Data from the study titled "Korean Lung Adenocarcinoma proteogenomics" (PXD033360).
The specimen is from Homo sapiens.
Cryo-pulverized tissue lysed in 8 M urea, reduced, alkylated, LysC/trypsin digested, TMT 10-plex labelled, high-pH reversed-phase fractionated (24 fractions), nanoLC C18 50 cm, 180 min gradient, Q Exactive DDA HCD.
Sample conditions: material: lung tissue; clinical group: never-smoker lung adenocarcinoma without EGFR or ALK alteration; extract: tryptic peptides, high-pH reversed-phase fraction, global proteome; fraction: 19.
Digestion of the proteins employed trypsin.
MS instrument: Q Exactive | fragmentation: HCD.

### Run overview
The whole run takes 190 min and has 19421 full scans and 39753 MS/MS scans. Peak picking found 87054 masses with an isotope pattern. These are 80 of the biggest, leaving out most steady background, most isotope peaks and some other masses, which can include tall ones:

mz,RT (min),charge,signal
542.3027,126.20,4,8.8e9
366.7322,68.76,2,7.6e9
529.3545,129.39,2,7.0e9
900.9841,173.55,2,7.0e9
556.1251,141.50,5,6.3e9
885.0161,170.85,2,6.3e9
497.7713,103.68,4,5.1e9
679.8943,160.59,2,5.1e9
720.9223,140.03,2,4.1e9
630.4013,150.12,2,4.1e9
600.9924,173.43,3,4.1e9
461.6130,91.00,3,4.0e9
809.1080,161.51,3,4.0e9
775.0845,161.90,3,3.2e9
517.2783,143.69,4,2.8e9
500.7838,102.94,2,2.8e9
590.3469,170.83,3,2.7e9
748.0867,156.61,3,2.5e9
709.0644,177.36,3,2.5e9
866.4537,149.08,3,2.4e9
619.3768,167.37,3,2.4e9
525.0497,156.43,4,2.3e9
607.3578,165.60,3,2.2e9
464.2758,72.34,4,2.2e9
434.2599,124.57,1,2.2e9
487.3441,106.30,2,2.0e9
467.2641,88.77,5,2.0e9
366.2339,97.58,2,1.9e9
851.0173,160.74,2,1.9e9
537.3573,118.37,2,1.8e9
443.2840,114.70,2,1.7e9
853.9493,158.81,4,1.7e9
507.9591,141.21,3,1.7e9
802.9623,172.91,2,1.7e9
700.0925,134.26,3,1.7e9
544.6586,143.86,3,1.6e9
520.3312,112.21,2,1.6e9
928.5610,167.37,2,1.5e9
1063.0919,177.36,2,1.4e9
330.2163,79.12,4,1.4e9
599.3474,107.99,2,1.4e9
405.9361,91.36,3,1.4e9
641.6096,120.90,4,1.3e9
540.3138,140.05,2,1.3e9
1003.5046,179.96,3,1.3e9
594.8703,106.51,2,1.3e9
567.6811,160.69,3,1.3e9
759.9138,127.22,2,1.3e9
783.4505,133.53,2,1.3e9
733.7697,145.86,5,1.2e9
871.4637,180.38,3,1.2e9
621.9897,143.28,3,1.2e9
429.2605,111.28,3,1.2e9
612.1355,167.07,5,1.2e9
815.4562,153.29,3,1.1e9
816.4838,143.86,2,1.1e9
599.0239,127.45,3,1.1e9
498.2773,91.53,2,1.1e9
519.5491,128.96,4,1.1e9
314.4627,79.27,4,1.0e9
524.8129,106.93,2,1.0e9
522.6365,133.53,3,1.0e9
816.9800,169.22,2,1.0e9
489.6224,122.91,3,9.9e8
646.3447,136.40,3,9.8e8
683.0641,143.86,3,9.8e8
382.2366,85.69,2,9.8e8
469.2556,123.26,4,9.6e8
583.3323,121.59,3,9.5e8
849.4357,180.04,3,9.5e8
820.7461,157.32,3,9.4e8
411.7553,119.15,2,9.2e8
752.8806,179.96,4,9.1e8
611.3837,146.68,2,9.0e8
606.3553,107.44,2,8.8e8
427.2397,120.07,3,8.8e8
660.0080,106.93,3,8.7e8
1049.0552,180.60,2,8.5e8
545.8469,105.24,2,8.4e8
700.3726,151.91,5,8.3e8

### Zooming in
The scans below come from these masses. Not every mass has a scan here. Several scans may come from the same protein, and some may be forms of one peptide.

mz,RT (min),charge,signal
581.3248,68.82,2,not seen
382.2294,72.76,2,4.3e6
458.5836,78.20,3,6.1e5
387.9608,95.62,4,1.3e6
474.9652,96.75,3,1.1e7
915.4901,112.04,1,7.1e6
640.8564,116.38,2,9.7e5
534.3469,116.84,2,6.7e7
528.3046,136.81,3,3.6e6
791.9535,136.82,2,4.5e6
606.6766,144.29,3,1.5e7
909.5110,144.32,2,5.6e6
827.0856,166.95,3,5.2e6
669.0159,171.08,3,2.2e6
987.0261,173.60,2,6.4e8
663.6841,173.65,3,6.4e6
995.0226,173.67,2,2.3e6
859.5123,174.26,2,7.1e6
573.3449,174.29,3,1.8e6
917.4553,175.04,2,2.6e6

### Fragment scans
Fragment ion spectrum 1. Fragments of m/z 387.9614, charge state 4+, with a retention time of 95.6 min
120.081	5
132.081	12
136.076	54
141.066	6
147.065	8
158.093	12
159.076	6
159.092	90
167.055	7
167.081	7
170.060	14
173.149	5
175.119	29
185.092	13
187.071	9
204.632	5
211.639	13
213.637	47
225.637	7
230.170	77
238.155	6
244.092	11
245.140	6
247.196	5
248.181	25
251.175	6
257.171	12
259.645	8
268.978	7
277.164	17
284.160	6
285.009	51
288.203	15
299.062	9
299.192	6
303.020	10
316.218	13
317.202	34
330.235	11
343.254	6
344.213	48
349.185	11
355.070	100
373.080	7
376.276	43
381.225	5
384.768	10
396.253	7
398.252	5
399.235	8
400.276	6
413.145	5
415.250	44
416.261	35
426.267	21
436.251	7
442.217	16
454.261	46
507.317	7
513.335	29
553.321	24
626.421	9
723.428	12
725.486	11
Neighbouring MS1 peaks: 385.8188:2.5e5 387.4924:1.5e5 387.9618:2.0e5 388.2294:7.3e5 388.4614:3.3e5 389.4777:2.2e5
Annotation: Imm-W 159.092; intact tag 230.170; b2+ 454.261; y3+ 416.261; b1+ 317.202; y1+ 175.119; y4+ 553.321; a2+ 426.267; y4++ 277.164; b6++ 442.217; y2+ 288.203; y1-NH3+ 158.093; y6+ 723.428; b4++ 349.185; GEG internal 244.092; y3-NH3+ 399.235; b2-H2O+ 436.251; y3-H2O+ 398.252
Likeliest peptide: (+229.16)-SHWGEGLHQLR [99%]
Protein: EMI domain-containing protein 1 (EMID1, Q96A84)

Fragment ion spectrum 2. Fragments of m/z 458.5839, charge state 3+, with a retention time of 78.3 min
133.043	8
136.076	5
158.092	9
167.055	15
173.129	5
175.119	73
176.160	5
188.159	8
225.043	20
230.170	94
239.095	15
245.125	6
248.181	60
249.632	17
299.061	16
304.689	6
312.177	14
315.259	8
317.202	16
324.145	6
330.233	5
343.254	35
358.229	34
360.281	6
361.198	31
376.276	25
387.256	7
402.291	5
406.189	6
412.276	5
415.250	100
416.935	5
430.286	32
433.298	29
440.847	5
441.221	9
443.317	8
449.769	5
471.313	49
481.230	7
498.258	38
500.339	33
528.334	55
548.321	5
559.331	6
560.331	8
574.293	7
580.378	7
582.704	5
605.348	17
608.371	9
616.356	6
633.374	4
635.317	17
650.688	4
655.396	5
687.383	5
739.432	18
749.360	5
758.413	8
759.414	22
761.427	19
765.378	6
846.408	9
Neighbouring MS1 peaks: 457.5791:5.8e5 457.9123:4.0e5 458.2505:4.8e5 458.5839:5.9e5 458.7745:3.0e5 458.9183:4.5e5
Annotation: b2+ 415.250; intact tag 230.170; y1+ 175.119; b3+ 528.334; y3+ 498.258; b1+ 358.229; a3+ 500.339; y2+ 361.198; b5+ 739.432; y4+ 635.317; y3++ 249.632; y1-NH3+ 158.092; y6+ 846.408; a2+ 387.256; y3-NH3+ 481.230; HW internal 324.145; y5+ 749.360; a1+ 330.233
Likeliest peptide: (+229.16)-QGLPNHHWR [99%]
Protein: Myotubularin (MTM1, Q13496)

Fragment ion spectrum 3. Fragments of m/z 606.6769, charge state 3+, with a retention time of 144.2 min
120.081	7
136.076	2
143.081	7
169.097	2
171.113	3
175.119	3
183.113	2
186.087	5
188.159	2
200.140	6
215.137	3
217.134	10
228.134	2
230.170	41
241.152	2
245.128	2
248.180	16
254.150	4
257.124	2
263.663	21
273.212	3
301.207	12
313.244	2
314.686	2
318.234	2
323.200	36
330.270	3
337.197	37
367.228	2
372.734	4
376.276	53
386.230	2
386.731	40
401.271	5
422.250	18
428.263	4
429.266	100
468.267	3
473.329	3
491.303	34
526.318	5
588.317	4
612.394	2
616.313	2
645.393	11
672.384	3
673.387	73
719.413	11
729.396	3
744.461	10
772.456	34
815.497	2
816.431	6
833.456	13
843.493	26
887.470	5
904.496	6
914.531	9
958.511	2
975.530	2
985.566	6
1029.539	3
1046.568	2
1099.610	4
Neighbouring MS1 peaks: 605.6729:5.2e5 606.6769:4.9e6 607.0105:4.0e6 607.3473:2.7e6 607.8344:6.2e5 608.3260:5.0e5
Annotation: b2+ 429.266; b4+ 673.387; y1+ 376.276; intact tag 230.170; b5+ 772.456; y2+ 491.303; b6+ 843.493; y5+ 833.456; b1+ 301.207; y4+ 719.413; a4+ 645.393; a5+ 744.461; PF-CO internal 217.134; b7+ 914.531; Imm-F 120.081; AA internal 143.081; NI-CO internal 200.140; y5-NH3+ 816.431; y6+ 904.496; b8+ 985.566; AN internal 186.087; b3+ 526.318; a2+ 401.271; y6-NH3+ 887.470; y3-H2O+ 588.317; b9+ 1099.610; y8-NH3+ 1029.539; VA internal 171.113; a1+ 273.212; NI internal 228.134; AAN internal 257.124; y8+ 1046.568; y7-NH3+ 958.511; y7+ 975.530; PF internal 245.128; a6+ 815.497
Likeliest peptide: (+229.16)-AQPFVAAANIDDK(+229.16) [99%]
Protein: Isoform 2 of PDZ and LIM domain protein 3 (PDLIM3, Q53GG5-2) (or a close relative)

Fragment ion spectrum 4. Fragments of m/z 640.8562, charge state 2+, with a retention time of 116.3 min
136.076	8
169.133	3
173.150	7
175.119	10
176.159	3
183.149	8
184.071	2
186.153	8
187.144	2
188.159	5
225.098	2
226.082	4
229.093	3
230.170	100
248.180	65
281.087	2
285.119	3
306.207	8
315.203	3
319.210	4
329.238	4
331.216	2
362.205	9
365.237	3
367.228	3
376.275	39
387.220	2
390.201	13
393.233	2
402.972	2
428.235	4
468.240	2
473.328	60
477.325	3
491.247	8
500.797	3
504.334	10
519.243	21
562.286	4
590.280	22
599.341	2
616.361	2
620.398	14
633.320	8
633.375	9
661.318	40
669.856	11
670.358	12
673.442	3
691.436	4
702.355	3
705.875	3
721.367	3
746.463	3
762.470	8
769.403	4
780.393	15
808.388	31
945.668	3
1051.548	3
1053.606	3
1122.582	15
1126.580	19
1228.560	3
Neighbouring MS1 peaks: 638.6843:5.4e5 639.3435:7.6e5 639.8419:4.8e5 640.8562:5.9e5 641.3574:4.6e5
Annotation: intact tag 230.170; y2+ 473.328; b4+ 661.318; y1+ 376.275; b5+ 808.388; b3+ 590.280; b2+ 519.243; a5+ 780.393; y3+ 620.398; b1+ 390.201; a1+ 362.205; a2+ 491.247; a4+ 633.320; y5+ 762.470; y4+ 691.436; a3+ 562.286
Likeliest peptide: (+229.16)-C(+57.02)EAAFPK(+229.16) [99%]
Protein: Vesicle-trafficking protein SEC22b (SEC22B, O75396)

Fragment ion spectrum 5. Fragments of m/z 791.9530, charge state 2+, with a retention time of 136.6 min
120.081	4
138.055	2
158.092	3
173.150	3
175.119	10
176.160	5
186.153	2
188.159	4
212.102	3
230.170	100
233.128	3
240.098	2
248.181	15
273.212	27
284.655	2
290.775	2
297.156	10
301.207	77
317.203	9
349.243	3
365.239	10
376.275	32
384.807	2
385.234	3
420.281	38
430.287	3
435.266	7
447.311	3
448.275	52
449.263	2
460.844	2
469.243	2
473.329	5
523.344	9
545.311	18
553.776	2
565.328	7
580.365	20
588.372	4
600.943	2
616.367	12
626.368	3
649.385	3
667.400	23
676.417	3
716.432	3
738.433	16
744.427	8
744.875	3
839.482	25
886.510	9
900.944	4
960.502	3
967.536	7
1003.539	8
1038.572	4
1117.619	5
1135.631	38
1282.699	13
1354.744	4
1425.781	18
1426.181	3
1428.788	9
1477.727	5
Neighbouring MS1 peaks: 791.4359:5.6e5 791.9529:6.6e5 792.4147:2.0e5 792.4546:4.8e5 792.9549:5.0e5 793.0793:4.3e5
Annotation: intact tag 230.170; b1+ 301.207; b2+ 448.275; a2+ 420.281; y9+ 1135.631; y1+ 376.275; a1+ 273.212; y6+ 839.482; y4+ 667.400; y3+ 580.365; y5+ 738.433; y10+ 1282.699; b4+ 616.367; PAQ internal 297.156; y2+ 523.344; b8+ 1003.539; b5+ 744.427; y7+ 967.536; y9-H2O+ 1117.619; Imm-F 120.081; y8+ 1038.572; a4+ 588.372; a5+ 716.432; y4-H2O+ 649.385; PAQTA internal 469.243
Likeliest peptide: (+229.16)-AFPAQTASGFK(+229.16) [99%]
Protein: BAR/IMD domain-containing adapter protein 2 (BAIAP2, Q9UQB8)

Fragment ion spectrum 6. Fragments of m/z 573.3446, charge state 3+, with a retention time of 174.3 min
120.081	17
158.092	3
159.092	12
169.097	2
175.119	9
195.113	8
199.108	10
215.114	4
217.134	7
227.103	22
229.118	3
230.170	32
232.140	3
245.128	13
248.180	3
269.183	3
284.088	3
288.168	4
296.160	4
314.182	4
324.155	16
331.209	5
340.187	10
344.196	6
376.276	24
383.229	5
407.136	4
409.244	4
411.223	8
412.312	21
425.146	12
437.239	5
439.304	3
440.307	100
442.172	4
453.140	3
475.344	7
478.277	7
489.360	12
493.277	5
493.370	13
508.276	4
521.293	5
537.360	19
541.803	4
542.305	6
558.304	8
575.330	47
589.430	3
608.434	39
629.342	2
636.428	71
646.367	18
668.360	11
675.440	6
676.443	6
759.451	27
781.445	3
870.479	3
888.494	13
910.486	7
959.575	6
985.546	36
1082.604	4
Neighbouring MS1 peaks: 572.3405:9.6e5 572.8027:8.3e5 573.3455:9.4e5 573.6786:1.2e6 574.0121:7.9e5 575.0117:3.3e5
Annotation: b2+ 440.307; b4+ 636.428; y5+ 575.330; a4+ 608.434; y9+ 985.546; intact tag 230.170; y7+ 759.451; PE internal 227.103; a2+ 412.312; b3+ 537.360; y6+ 646.367; Imm-F 120.081; PPE internal 324.155; PF internal 245.128; y8+ 888.494; PEL internal 340.187; PE-CO internal 199.108; y1+ 175.119; PELA internal 411.223; PP internal 195.113; y5-NH3+ 558.304; y4+ 478.277; PF-CO internal 217.134; b7+ 959.575; PFV internal 344.196; PPEL internal 437.239; y9++ 493.277; y3+ 331.209; PPELA internal 508.276; y10+ 1082.604; y10++ 541.803; y2-NH3+ 215.114; y5++ 288.168; y3-NH3+ 314.182; y8-H2O+ 870.479; y2+ 232.140; y1-NH3+ 158.092; y6-NH3+ 629.342; AP internal 169.097
Likeliest peptide: (+229.16)-PLPVPPELAPFVGR [99%]
Protein: BAR/IMD domain-containing adapter protein 2 (BAIAP2, Q9UQB8)

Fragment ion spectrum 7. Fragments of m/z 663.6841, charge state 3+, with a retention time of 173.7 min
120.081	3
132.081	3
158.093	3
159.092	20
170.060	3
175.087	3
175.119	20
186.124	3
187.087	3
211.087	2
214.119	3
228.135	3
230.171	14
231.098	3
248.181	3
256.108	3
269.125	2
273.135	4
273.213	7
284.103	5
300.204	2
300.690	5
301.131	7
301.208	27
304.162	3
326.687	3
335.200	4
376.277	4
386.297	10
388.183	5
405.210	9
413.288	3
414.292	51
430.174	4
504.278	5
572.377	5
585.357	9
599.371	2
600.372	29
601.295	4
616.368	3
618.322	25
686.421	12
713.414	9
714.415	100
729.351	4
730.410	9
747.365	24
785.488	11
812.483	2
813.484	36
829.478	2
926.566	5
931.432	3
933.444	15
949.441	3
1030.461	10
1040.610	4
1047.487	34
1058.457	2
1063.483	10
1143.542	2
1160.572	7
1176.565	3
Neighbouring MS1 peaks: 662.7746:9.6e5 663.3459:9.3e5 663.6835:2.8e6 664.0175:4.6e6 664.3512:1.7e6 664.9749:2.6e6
Annotation: b4+ 714.415; b2+ 414.292; b5+ 813.484; b3+ 600.372; b1+ 301.208; y5+ 618.322; y6+ 747.365; Imm-W 159.092; y1+ 175.119; intact tag 230.171; a4+ 686.421; a5+ 785.488; a2+ 386.297; y8+ 1063.483; y3+ 405.210; a1+ 273.213; WN internal 301.131; y4+ 504.278; a3+ 572.377; y3-NH3+ 388.183; b6+ 926.566; y5-NH3+ 601.295; WN-CO internal 273.135; b7+ 1040.610; y6-H2O+ 729.351; NV-CO internal 186.124; y9+ 1176.565; y2+ 304.162; y1-NH3+ 158.093; y7-H2O+ 931.432; TE internal 231.098; IN internal 228.135; y7+ 949.441; NV internal 214.119
Likeliest peptide: (+229.16)-AIWNVINW(+15.99)ENVTER [90%]
Protein: Superoxide dismutase [Mn], mitochondrial (SOD2, P04179)

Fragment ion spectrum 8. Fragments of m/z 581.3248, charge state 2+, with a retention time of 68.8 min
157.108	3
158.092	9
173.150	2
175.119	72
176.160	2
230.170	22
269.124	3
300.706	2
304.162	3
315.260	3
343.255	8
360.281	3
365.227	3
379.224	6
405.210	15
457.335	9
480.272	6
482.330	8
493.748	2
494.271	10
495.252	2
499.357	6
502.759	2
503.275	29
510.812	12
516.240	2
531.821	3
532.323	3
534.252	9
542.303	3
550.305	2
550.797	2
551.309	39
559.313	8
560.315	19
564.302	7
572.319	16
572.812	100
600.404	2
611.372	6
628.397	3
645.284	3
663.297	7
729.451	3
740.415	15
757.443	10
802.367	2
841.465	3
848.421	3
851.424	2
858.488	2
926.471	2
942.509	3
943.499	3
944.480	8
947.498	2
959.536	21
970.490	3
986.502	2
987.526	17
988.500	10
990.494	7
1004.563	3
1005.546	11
Annotation: prec-NH3++ 572.812; y1+ 175.119; intact tag 230.170; a6+ 959.536; b6+ 987.526; prec-H2O++ 572.319; b4-NH3+ 740.415; y3+ 405.210; b6++ 494.271; b4+ 757.443; y1-NH3+ 158.092; y4+ 534.252; b2-NH3+ 482.330; b1+ 343.255; y5+ 663.297; b2+ 499.357; b4++ 379.224; b3-NH3+ 611.372; y5-H2O+ 645.284; a4+ 729.451; y2+ 304.162; y1-H2O+ 157.108; b3+ 628.397; b5-NH3+ 841.465; a1+ 315.260; b5+ 858.488; y6-NH3+ 802.367; a3+ 600.404; y4-H2O+ 516.240
Likeliest peptide: (+229.16)-LREETER [99%]
Protein: Dynamin-2 (DNM2, P50570) (or a close relative)

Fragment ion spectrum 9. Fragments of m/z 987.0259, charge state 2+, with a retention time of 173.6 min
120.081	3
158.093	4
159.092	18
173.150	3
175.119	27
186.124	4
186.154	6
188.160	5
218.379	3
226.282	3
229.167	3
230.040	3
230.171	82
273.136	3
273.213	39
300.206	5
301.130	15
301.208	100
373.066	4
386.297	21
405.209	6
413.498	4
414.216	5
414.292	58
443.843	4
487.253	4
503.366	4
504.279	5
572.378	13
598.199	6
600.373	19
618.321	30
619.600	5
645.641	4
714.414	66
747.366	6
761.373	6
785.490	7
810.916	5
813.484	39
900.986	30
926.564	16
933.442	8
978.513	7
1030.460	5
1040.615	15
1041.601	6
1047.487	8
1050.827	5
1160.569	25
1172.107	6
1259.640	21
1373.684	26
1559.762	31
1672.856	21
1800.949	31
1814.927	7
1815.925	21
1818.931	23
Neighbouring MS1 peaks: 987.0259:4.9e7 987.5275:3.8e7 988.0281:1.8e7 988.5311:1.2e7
Relative to scan 7, this peptide measures about 15.99 Da lighter. The peaks in common include scan 7's b5+, b6+, b7+, y1+, y3+, y4+, y5+ and y6+. Shifted by that mass: that scan's y7+ to 933.442, y8+ to 1047.487, y9+ to 1160.569.
Annotation: b1+ 301.208; intact tag 230.171; b4+ 714.414; b2+ 414.292; b5+ 813.484; a1+ 273.213; y12+ 1559.762; y5+ 618.321; y1+ 175.119; y11+ 1373.684; y9+ 1160.569; a2+ 386.297; y13+ 1672.856; y10+ 1259.640; b3+ 600.373; Imm-W 159.092; b6+ 926.564; WN internal 301.130; b7+ 1040.615; a3+ 572.378; y8+ 1047.487; y7+ 933.442; a5+ 785.490; prec-NH3++ 978.513; y3+ 405.209; y6+ 747.366; y4+ 504.279; y8-NH3+ 1030.460; IWN internal 414.216; y4-NH3+ 487.253; y1-NH3+ 158.093; WN-CO internal 273.136
Likeliest peptide: (+229.16)-AIWNVINWENVTER [99%]
Protein: Superoxide dismutase [Mn], mitochondrial (SOD2, P04179)

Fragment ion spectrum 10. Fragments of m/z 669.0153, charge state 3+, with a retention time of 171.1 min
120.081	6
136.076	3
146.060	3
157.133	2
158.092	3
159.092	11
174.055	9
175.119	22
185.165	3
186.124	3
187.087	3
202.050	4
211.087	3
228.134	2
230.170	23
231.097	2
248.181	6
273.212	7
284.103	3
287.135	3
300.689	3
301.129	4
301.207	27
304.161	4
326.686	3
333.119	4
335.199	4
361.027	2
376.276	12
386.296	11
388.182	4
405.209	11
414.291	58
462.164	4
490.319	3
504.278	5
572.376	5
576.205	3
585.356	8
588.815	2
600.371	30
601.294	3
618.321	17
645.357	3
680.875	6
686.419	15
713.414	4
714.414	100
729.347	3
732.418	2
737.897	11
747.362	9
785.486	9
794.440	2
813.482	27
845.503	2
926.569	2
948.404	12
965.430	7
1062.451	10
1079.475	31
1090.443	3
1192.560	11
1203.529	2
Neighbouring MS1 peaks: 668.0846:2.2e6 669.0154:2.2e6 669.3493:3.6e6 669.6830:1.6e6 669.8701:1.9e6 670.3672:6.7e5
Against scan 9, the neutral mass is about 31.99 Da heavier. The peaks in common include scan 9's b4+, b5+, b6+, y1+, y3+, y4+, y5+ and y6+. Shifted by that mass: that scan's y7+ to 965.430, y8+ to 1079.475, y9+ to 1192.560.
Annotation: b4+ 714.414; b2+ 414.291; y8+ 1079.475; b3+ 600.371; b1+ 301.207; b5+ 813.482; intact tag 230.170; y1+ 175.119; y5+ 618.321; a4+ 686.419; y7-NH3+ 948.404; y3+ 405.209; Imm-W 159.092; y9+ 1192.560; a2+ 386.296; y8-NH3+ 1062.451; y6+ 747.362; a5+ 785.486; y7+ 965.430; a1+ 273.212; a3+ 572.376; y4+ 504.278; NW(+31.99) internal 333.119; NW(+31.99)E internal 462.164; y3-NH3+ 388.182; y2+ 304.161; WN internal 301.129; y5-NH3+ 601.294; y1-NH3+ 158.092; y6-H2O+ 729.347; NW(+31.99)EN internal 576.205; y2-NH3+ 287.135; IN internal 228.134; b6+ 926.569; TE internal 231.097
Likeliest peptide: (+229.16)-AIWNVINW(+31.99)ENVTER [90%]
Protein: Superoxide dismutase [Mn], mitochondrial (SOD2, P04179)

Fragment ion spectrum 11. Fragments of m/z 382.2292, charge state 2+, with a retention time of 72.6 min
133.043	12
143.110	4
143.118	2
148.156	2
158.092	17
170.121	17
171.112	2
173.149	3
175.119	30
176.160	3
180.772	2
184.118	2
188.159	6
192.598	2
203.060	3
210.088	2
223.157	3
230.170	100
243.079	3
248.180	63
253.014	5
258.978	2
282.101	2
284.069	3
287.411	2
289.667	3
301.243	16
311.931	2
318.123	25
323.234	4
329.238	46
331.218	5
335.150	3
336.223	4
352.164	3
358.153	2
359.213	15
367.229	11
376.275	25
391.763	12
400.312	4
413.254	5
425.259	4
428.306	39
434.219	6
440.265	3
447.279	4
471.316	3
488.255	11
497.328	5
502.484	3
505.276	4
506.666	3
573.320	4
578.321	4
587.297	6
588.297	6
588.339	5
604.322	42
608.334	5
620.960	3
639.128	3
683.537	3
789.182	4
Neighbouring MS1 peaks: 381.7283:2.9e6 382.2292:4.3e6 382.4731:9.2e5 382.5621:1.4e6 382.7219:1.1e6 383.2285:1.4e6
Annotation: no ion series assigned
Likeliest peptide: not identified

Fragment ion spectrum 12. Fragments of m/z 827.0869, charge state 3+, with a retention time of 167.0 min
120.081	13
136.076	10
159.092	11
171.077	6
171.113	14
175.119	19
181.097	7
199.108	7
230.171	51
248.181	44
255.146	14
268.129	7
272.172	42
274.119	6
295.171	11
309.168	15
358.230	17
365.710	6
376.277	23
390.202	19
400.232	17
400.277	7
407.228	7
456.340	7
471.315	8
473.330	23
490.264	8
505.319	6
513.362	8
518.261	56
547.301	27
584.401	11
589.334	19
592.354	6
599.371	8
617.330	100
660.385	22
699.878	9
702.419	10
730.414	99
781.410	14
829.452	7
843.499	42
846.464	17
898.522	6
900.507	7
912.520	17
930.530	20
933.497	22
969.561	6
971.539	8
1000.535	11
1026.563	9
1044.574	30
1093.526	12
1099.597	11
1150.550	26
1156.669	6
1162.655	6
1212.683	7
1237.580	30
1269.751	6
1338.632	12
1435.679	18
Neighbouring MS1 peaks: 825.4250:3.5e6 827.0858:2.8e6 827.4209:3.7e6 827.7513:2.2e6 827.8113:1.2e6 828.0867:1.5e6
Annotation: b3+ 617.330; b4+ 730.414; b2+ 518.261; intact tag 230.171; b5+ 843.499; y2+ 272.172; y10+ 1237.580; b7+ 1044.574; y4+ 547.301; y9+ 1150.550; y7+ 933.497; y5+ 660.385; b6+ 930.530; b1+ 390.202; y1+ 175.119; a3+ 589.334; y12+ 1435.679; b6-H2O+ 912.520; y3+ 400.232; y6+ 846.464; y2-NH3+ 255.146; PT-CO internal 171.113; Imm-F 120.081; y11+ 1338.632; y8+ 1093.526; Imm-W 159.092; a4+ 702.419; b7-H2O+ 1026.563; a2+ 490.264; PT internal 199.108; PT-H2O internal 181.097; SW internal 274.119
Likeliest peptide: (+229.16)-C(+57.02)QVLLSNPTSGC(+57.02)SWLFQPR [99%]
Protein: T-cell surface glycoprotein CD8 alpha chain (CD8A, P01732)

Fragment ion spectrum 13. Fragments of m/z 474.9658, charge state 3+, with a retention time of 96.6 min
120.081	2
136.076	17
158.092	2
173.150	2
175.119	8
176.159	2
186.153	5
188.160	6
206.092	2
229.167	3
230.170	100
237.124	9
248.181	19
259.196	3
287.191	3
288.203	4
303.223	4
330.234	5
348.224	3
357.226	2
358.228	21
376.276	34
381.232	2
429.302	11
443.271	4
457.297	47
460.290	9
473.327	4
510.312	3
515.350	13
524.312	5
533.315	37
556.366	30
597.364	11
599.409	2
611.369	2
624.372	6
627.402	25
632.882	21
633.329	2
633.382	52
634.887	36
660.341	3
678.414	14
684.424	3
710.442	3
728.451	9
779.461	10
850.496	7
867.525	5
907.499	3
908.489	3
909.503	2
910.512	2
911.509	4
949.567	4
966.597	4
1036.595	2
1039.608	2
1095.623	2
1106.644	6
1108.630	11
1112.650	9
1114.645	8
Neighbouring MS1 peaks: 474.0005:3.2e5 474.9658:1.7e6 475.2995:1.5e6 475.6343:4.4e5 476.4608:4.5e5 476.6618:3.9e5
Annotation: intact tag 230.170; b3+ 457.297; y1+ 376.276; b4+ 556.366; b5+ 627.402; b2+ 358.228; Imm-Y 136.076; y3-NH3+ 678.414; y2-NH3+ 515.350; a3+ 429.302; y4-NH3+ 779.461; b6+ 728.451; y5-NH3+ 850.496; a2+ 330.234; b8++ 524.312; y5+ 867.525; y6-NH3+ 949.567; y6+ 966.597; b1+ 287.191; y3++ 348.224; a1+ 259.196; b6-H2O+ 710.442; a5+ 599.409
Likeliest peptide: (+229.16)-GAVVATYRK(+229.16) [99%]
Protein: Deaminated glutathione amidase (NIT1, Q86X76)

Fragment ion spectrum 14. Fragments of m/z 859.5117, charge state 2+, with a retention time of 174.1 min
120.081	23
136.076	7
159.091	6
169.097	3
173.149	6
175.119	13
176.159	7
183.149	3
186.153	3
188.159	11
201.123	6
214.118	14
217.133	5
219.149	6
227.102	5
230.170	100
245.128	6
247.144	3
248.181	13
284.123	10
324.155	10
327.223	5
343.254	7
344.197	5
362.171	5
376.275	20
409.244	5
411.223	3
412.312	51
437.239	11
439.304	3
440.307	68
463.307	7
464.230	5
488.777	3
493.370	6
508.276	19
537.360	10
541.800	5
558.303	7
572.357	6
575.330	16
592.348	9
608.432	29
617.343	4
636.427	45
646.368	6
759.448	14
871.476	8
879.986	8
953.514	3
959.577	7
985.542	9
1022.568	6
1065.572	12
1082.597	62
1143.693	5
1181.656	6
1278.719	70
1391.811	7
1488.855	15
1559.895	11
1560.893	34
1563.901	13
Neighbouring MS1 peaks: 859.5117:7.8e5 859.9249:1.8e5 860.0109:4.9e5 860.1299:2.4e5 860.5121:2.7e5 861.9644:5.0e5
Same neutral mass as scan 6, at another charge and at about the same time. The peaks in common include scan 6's b7+, y1+, y5+, y6+, y7+, y9+, y10+ and y10++.
Annotation: intact tag 230.170; y12+ 1278.719; b2+ 440.307; y10+ 1082.597; a2+ 412.312; b4+ 636.427; a4+ 608.432; Imm-F 120.081; PPELA internal 508.276; y5+ 575.330; y7+ 759.448; y1+ 175.119; y10-NH3+ 1065.572; PPEL internal 437.239; b3+ 537.360; PPE internal 324.155; y9+ 985.542; y5-NH3+ 558.303; b7+ 959.577; y13+ 1391.811; PF internal 245.128; y6+ 646.368; FV-CO internal 219.149; y11+ 1181.656; PF-CO internal 217.133; PE internal 227.102; y10++ 541.800; b9+ 1143.693; PFV internal 344.197; b1+ 327.223; FV internal 247.144; PELA internal 411.223; AP internal 169.097
Likeliest peptide: (+229.16)-PLPVPPELAPFVGR [99%]
Protein: BAR/IMD domain-containing adapter protein 2 (BAIAP2, Q9UQB8)

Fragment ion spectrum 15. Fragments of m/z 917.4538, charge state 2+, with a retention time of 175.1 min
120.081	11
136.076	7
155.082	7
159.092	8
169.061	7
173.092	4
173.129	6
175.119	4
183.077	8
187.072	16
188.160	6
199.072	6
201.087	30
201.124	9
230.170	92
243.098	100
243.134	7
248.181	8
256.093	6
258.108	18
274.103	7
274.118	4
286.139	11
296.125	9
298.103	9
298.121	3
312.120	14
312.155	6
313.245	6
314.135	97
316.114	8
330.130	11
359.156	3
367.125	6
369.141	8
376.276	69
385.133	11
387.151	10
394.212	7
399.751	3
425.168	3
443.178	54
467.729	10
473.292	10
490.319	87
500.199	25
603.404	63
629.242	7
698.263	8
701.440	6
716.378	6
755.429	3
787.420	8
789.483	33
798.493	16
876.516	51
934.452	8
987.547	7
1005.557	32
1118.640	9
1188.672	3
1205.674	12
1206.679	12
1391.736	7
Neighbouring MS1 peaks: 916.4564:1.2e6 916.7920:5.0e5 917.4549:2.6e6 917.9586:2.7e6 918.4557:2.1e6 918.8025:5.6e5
Annotation: b2+ 243.098; b3+ 314.135; intact tag 230.170; y2+ 490.319; y1+ 376.276; y3+ 603.404; b4+ 443.178; y5+ 876.516; y4+ 789.483; y6+ 1005.557; EA internal 201.087; b5+ 500.199; AEG internal 258.108; EG internal 187.072; EAE-H2O internal 312.120; y8+ isotope 1206.679; y8+ 1205.674; a3+ 286.139; EAE internal 330.130; EAEG internal 387.151; y2-NH3+ 473.292; EGE-H2O internal 298.103; y7+ 1118.640; SL internal 201.124; b3-H2O+ 296.125; Imm-W 159.092; EGE internal 316.114; EA-H2O internal 183.077; b7-H2O+ 698.263; LE internal 243.134; GES internal 274.103; b6+ 629.242; y10+ 1391.736; EG-H2O internal 169.061; y6-H2O+ 987.547; SL-CO internal 173.129; GES-H2O internal 256.093; SW internal 274.118; EA-CO internal 173.092; b4-H2O+ 425.168
Likeliest peptide: (+42.01)-AEAEGESLESWLNK(+229.16) [99%]
Protein: ADP-ribosylation factor-binding protein GGA3 (GGA3, Q9NZ52)

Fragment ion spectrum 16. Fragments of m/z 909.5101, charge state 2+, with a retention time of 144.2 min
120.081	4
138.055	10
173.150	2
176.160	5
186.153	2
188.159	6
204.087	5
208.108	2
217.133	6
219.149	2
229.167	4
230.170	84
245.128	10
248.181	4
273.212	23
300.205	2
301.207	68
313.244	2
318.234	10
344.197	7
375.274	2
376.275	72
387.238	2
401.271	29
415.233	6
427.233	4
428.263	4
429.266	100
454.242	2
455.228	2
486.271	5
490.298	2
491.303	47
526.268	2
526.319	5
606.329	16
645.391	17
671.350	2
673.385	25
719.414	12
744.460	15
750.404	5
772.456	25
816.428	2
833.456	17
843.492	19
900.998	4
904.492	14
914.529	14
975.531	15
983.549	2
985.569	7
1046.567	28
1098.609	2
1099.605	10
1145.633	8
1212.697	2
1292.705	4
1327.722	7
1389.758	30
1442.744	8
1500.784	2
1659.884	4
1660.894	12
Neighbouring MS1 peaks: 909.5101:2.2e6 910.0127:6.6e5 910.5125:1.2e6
Same neutral mass as scan 3, at another charge and at about the same time. Shared peaks include that scan's b9+, y1+, y2+, y4+, y5+, y6+, y7+ and y8+.
Annotation: b2+ 429.266; intact tag 230.170; y1+ 376.275; b1+ 301.207; y2+ 491.303; y11+ 1389.758; a2+ 401.271; y8+ 1046.567; b4+ 673.385; b5+ 772.456; a1+ 273.212; b6+ 843.492; a4+ 645.391; y5+ 833.456; y3+ 606.329; a5+ 744.460; y7+ 975.531; y6+ 904.492; b7+ 914.529; y4+ 719.414; PF internal 245.128; b9+ 1099.605; b12+ 1442.744; y9+ 1145.633; b11+ 1327.722; PFV internal 344.197; b8+ 985.569; PFVA internal 415.233; PF-CO internal 217.133; b3+ 526.319; PFVAA internal 486.271; y12-H2O++ 750.404; prec-NH3++ 900.998; y10+ 1292.705; Imm-F 120.081; b10+ 1212.697; y5-NH3+ 816.428; y12-NH3+ 1500.784
Likeliest peptide: (+229.16)-AQPFVAAANIDDK(+229.16) [99%]
Protein: Isoform 2 of PDZ and LIM domain protein 3 (PDLIM3, Q53GG5-2) (or a close relative)

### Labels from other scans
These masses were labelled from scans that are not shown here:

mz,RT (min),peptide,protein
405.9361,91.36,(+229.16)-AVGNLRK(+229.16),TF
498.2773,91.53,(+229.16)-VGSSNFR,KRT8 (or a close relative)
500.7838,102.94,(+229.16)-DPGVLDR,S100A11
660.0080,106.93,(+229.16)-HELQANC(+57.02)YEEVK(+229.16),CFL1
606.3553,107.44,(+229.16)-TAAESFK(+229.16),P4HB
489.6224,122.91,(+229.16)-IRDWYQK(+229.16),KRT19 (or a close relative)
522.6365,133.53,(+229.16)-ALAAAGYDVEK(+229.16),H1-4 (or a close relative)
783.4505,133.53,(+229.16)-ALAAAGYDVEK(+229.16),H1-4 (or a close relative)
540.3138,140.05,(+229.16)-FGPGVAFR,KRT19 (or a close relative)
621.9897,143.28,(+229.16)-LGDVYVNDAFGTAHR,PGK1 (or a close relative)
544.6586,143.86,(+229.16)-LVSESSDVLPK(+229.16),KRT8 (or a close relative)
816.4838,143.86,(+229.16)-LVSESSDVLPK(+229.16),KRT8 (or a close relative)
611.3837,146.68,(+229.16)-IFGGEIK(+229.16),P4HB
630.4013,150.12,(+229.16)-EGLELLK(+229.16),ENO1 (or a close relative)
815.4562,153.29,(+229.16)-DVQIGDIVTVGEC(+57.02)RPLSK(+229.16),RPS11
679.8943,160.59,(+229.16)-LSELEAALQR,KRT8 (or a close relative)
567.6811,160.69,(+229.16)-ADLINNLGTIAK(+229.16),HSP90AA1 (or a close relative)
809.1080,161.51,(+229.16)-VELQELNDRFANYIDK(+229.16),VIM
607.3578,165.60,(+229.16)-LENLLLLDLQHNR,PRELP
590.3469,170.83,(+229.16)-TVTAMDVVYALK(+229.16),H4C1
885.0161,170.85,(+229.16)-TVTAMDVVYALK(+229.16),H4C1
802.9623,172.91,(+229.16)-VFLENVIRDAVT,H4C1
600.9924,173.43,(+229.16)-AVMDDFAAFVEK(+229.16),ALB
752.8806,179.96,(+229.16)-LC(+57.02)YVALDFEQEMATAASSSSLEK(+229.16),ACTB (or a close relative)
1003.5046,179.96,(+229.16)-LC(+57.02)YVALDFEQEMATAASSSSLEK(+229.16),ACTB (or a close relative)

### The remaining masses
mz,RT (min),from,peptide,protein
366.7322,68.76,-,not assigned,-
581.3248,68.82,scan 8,(+229.16)-LREETER,DNM2 (or a close relative)
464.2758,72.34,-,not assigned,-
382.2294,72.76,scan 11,not assigned,-
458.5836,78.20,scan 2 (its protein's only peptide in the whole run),(+229.16)-QGLPNHHWR,MTM1 (rests on one peptide)
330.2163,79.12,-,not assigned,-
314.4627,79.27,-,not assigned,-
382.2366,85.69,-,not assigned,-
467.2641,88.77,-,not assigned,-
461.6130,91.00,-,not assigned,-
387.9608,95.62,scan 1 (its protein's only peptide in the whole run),(+229.16)-SHWGEGLHQLR,EMID1 (rests on one peptide)
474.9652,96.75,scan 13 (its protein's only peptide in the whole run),(+229.16)-GAVVATYRK(+229.16),NIT1 (rests on one peptide)
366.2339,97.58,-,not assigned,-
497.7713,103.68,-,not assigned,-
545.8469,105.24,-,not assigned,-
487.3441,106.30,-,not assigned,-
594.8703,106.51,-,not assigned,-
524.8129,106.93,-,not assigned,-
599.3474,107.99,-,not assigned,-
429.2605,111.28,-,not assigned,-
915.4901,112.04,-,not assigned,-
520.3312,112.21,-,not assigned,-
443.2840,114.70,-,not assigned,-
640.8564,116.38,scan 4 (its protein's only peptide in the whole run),(+229.16)-C(+57.02)EAAFPK(+229.16),SEC22B (rests on one peptide)
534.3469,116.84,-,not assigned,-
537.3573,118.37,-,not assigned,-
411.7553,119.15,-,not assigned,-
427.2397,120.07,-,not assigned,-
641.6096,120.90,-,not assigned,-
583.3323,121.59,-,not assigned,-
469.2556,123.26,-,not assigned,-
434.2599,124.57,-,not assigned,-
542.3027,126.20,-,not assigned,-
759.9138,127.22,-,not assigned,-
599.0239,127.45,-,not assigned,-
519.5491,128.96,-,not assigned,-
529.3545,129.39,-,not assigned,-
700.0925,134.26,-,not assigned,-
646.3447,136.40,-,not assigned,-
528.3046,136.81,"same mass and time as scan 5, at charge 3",(+229.16)-AFPAQTASGFK(+229.16),BAIAP2
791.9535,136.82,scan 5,(+229.16)-AFPAQTASGFK(+229.16),BAIAP2
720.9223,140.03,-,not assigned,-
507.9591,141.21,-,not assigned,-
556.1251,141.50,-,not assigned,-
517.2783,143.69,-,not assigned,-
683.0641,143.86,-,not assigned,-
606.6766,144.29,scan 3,(+229.16)-AQPFVAAANIDDK(+229.16),PDLIM3 (or a close relative)
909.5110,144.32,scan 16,(+229.16)-AQPFVAAANIDDK(+229.16),PDLIM3 (or a close relative)
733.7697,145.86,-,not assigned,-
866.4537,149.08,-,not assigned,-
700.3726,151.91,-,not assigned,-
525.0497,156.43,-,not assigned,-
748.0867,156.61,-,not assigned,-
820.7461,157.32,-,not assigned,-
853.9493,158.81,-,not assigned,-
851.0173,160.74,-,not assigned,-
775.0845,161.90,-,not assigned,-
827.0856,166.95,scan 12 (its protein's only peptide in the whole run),(+229.16)-C(+57.02)QVLLSNPTSGC(+57.02)SWLFQPR,CD8A (rests on one peptide)
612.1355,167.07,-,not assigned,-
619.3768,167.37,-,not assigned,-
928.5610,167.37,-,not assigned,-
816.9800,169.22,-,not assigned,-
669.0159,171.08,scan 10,(+229.16)-AIWNVINW(+31.99)ENVTER,SOD2
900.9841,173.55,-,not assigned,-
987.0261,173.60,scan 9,(+229.16)-AIWNVINWENVTER,SOD2
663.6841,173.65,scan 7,(+229.16)-AIWNVINW(+15.99)ENVTER,SOD2
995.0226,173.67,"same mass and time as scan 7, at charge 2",(+229.16)-AIWNVINW(+15.99)ENVTER,SOD2
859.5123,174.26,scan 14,(+229.16)-PLPVPPELAPFVGR,BAIAP2
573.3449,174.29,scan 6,(+229.16)-PLPVPPELAPFVGR,BAIAP2
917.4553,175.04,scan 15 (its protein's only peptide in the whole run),(+42.01)-AEAEGESLESWLNK(+229.16),GGA3 (rests on one peptide)
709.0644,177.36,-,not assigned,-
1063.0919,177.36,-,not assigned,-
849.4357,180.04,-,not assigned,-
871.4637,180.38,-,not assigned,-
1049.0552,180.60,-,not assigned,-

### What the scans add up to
- Scans 5, 6 and 14: 2 peptides of BAR/IMD domain-containing adapter protein 2 (BAIAP2, Q9UQB8). These scans cover residues 276-289 and 477-487 of its 552 residues.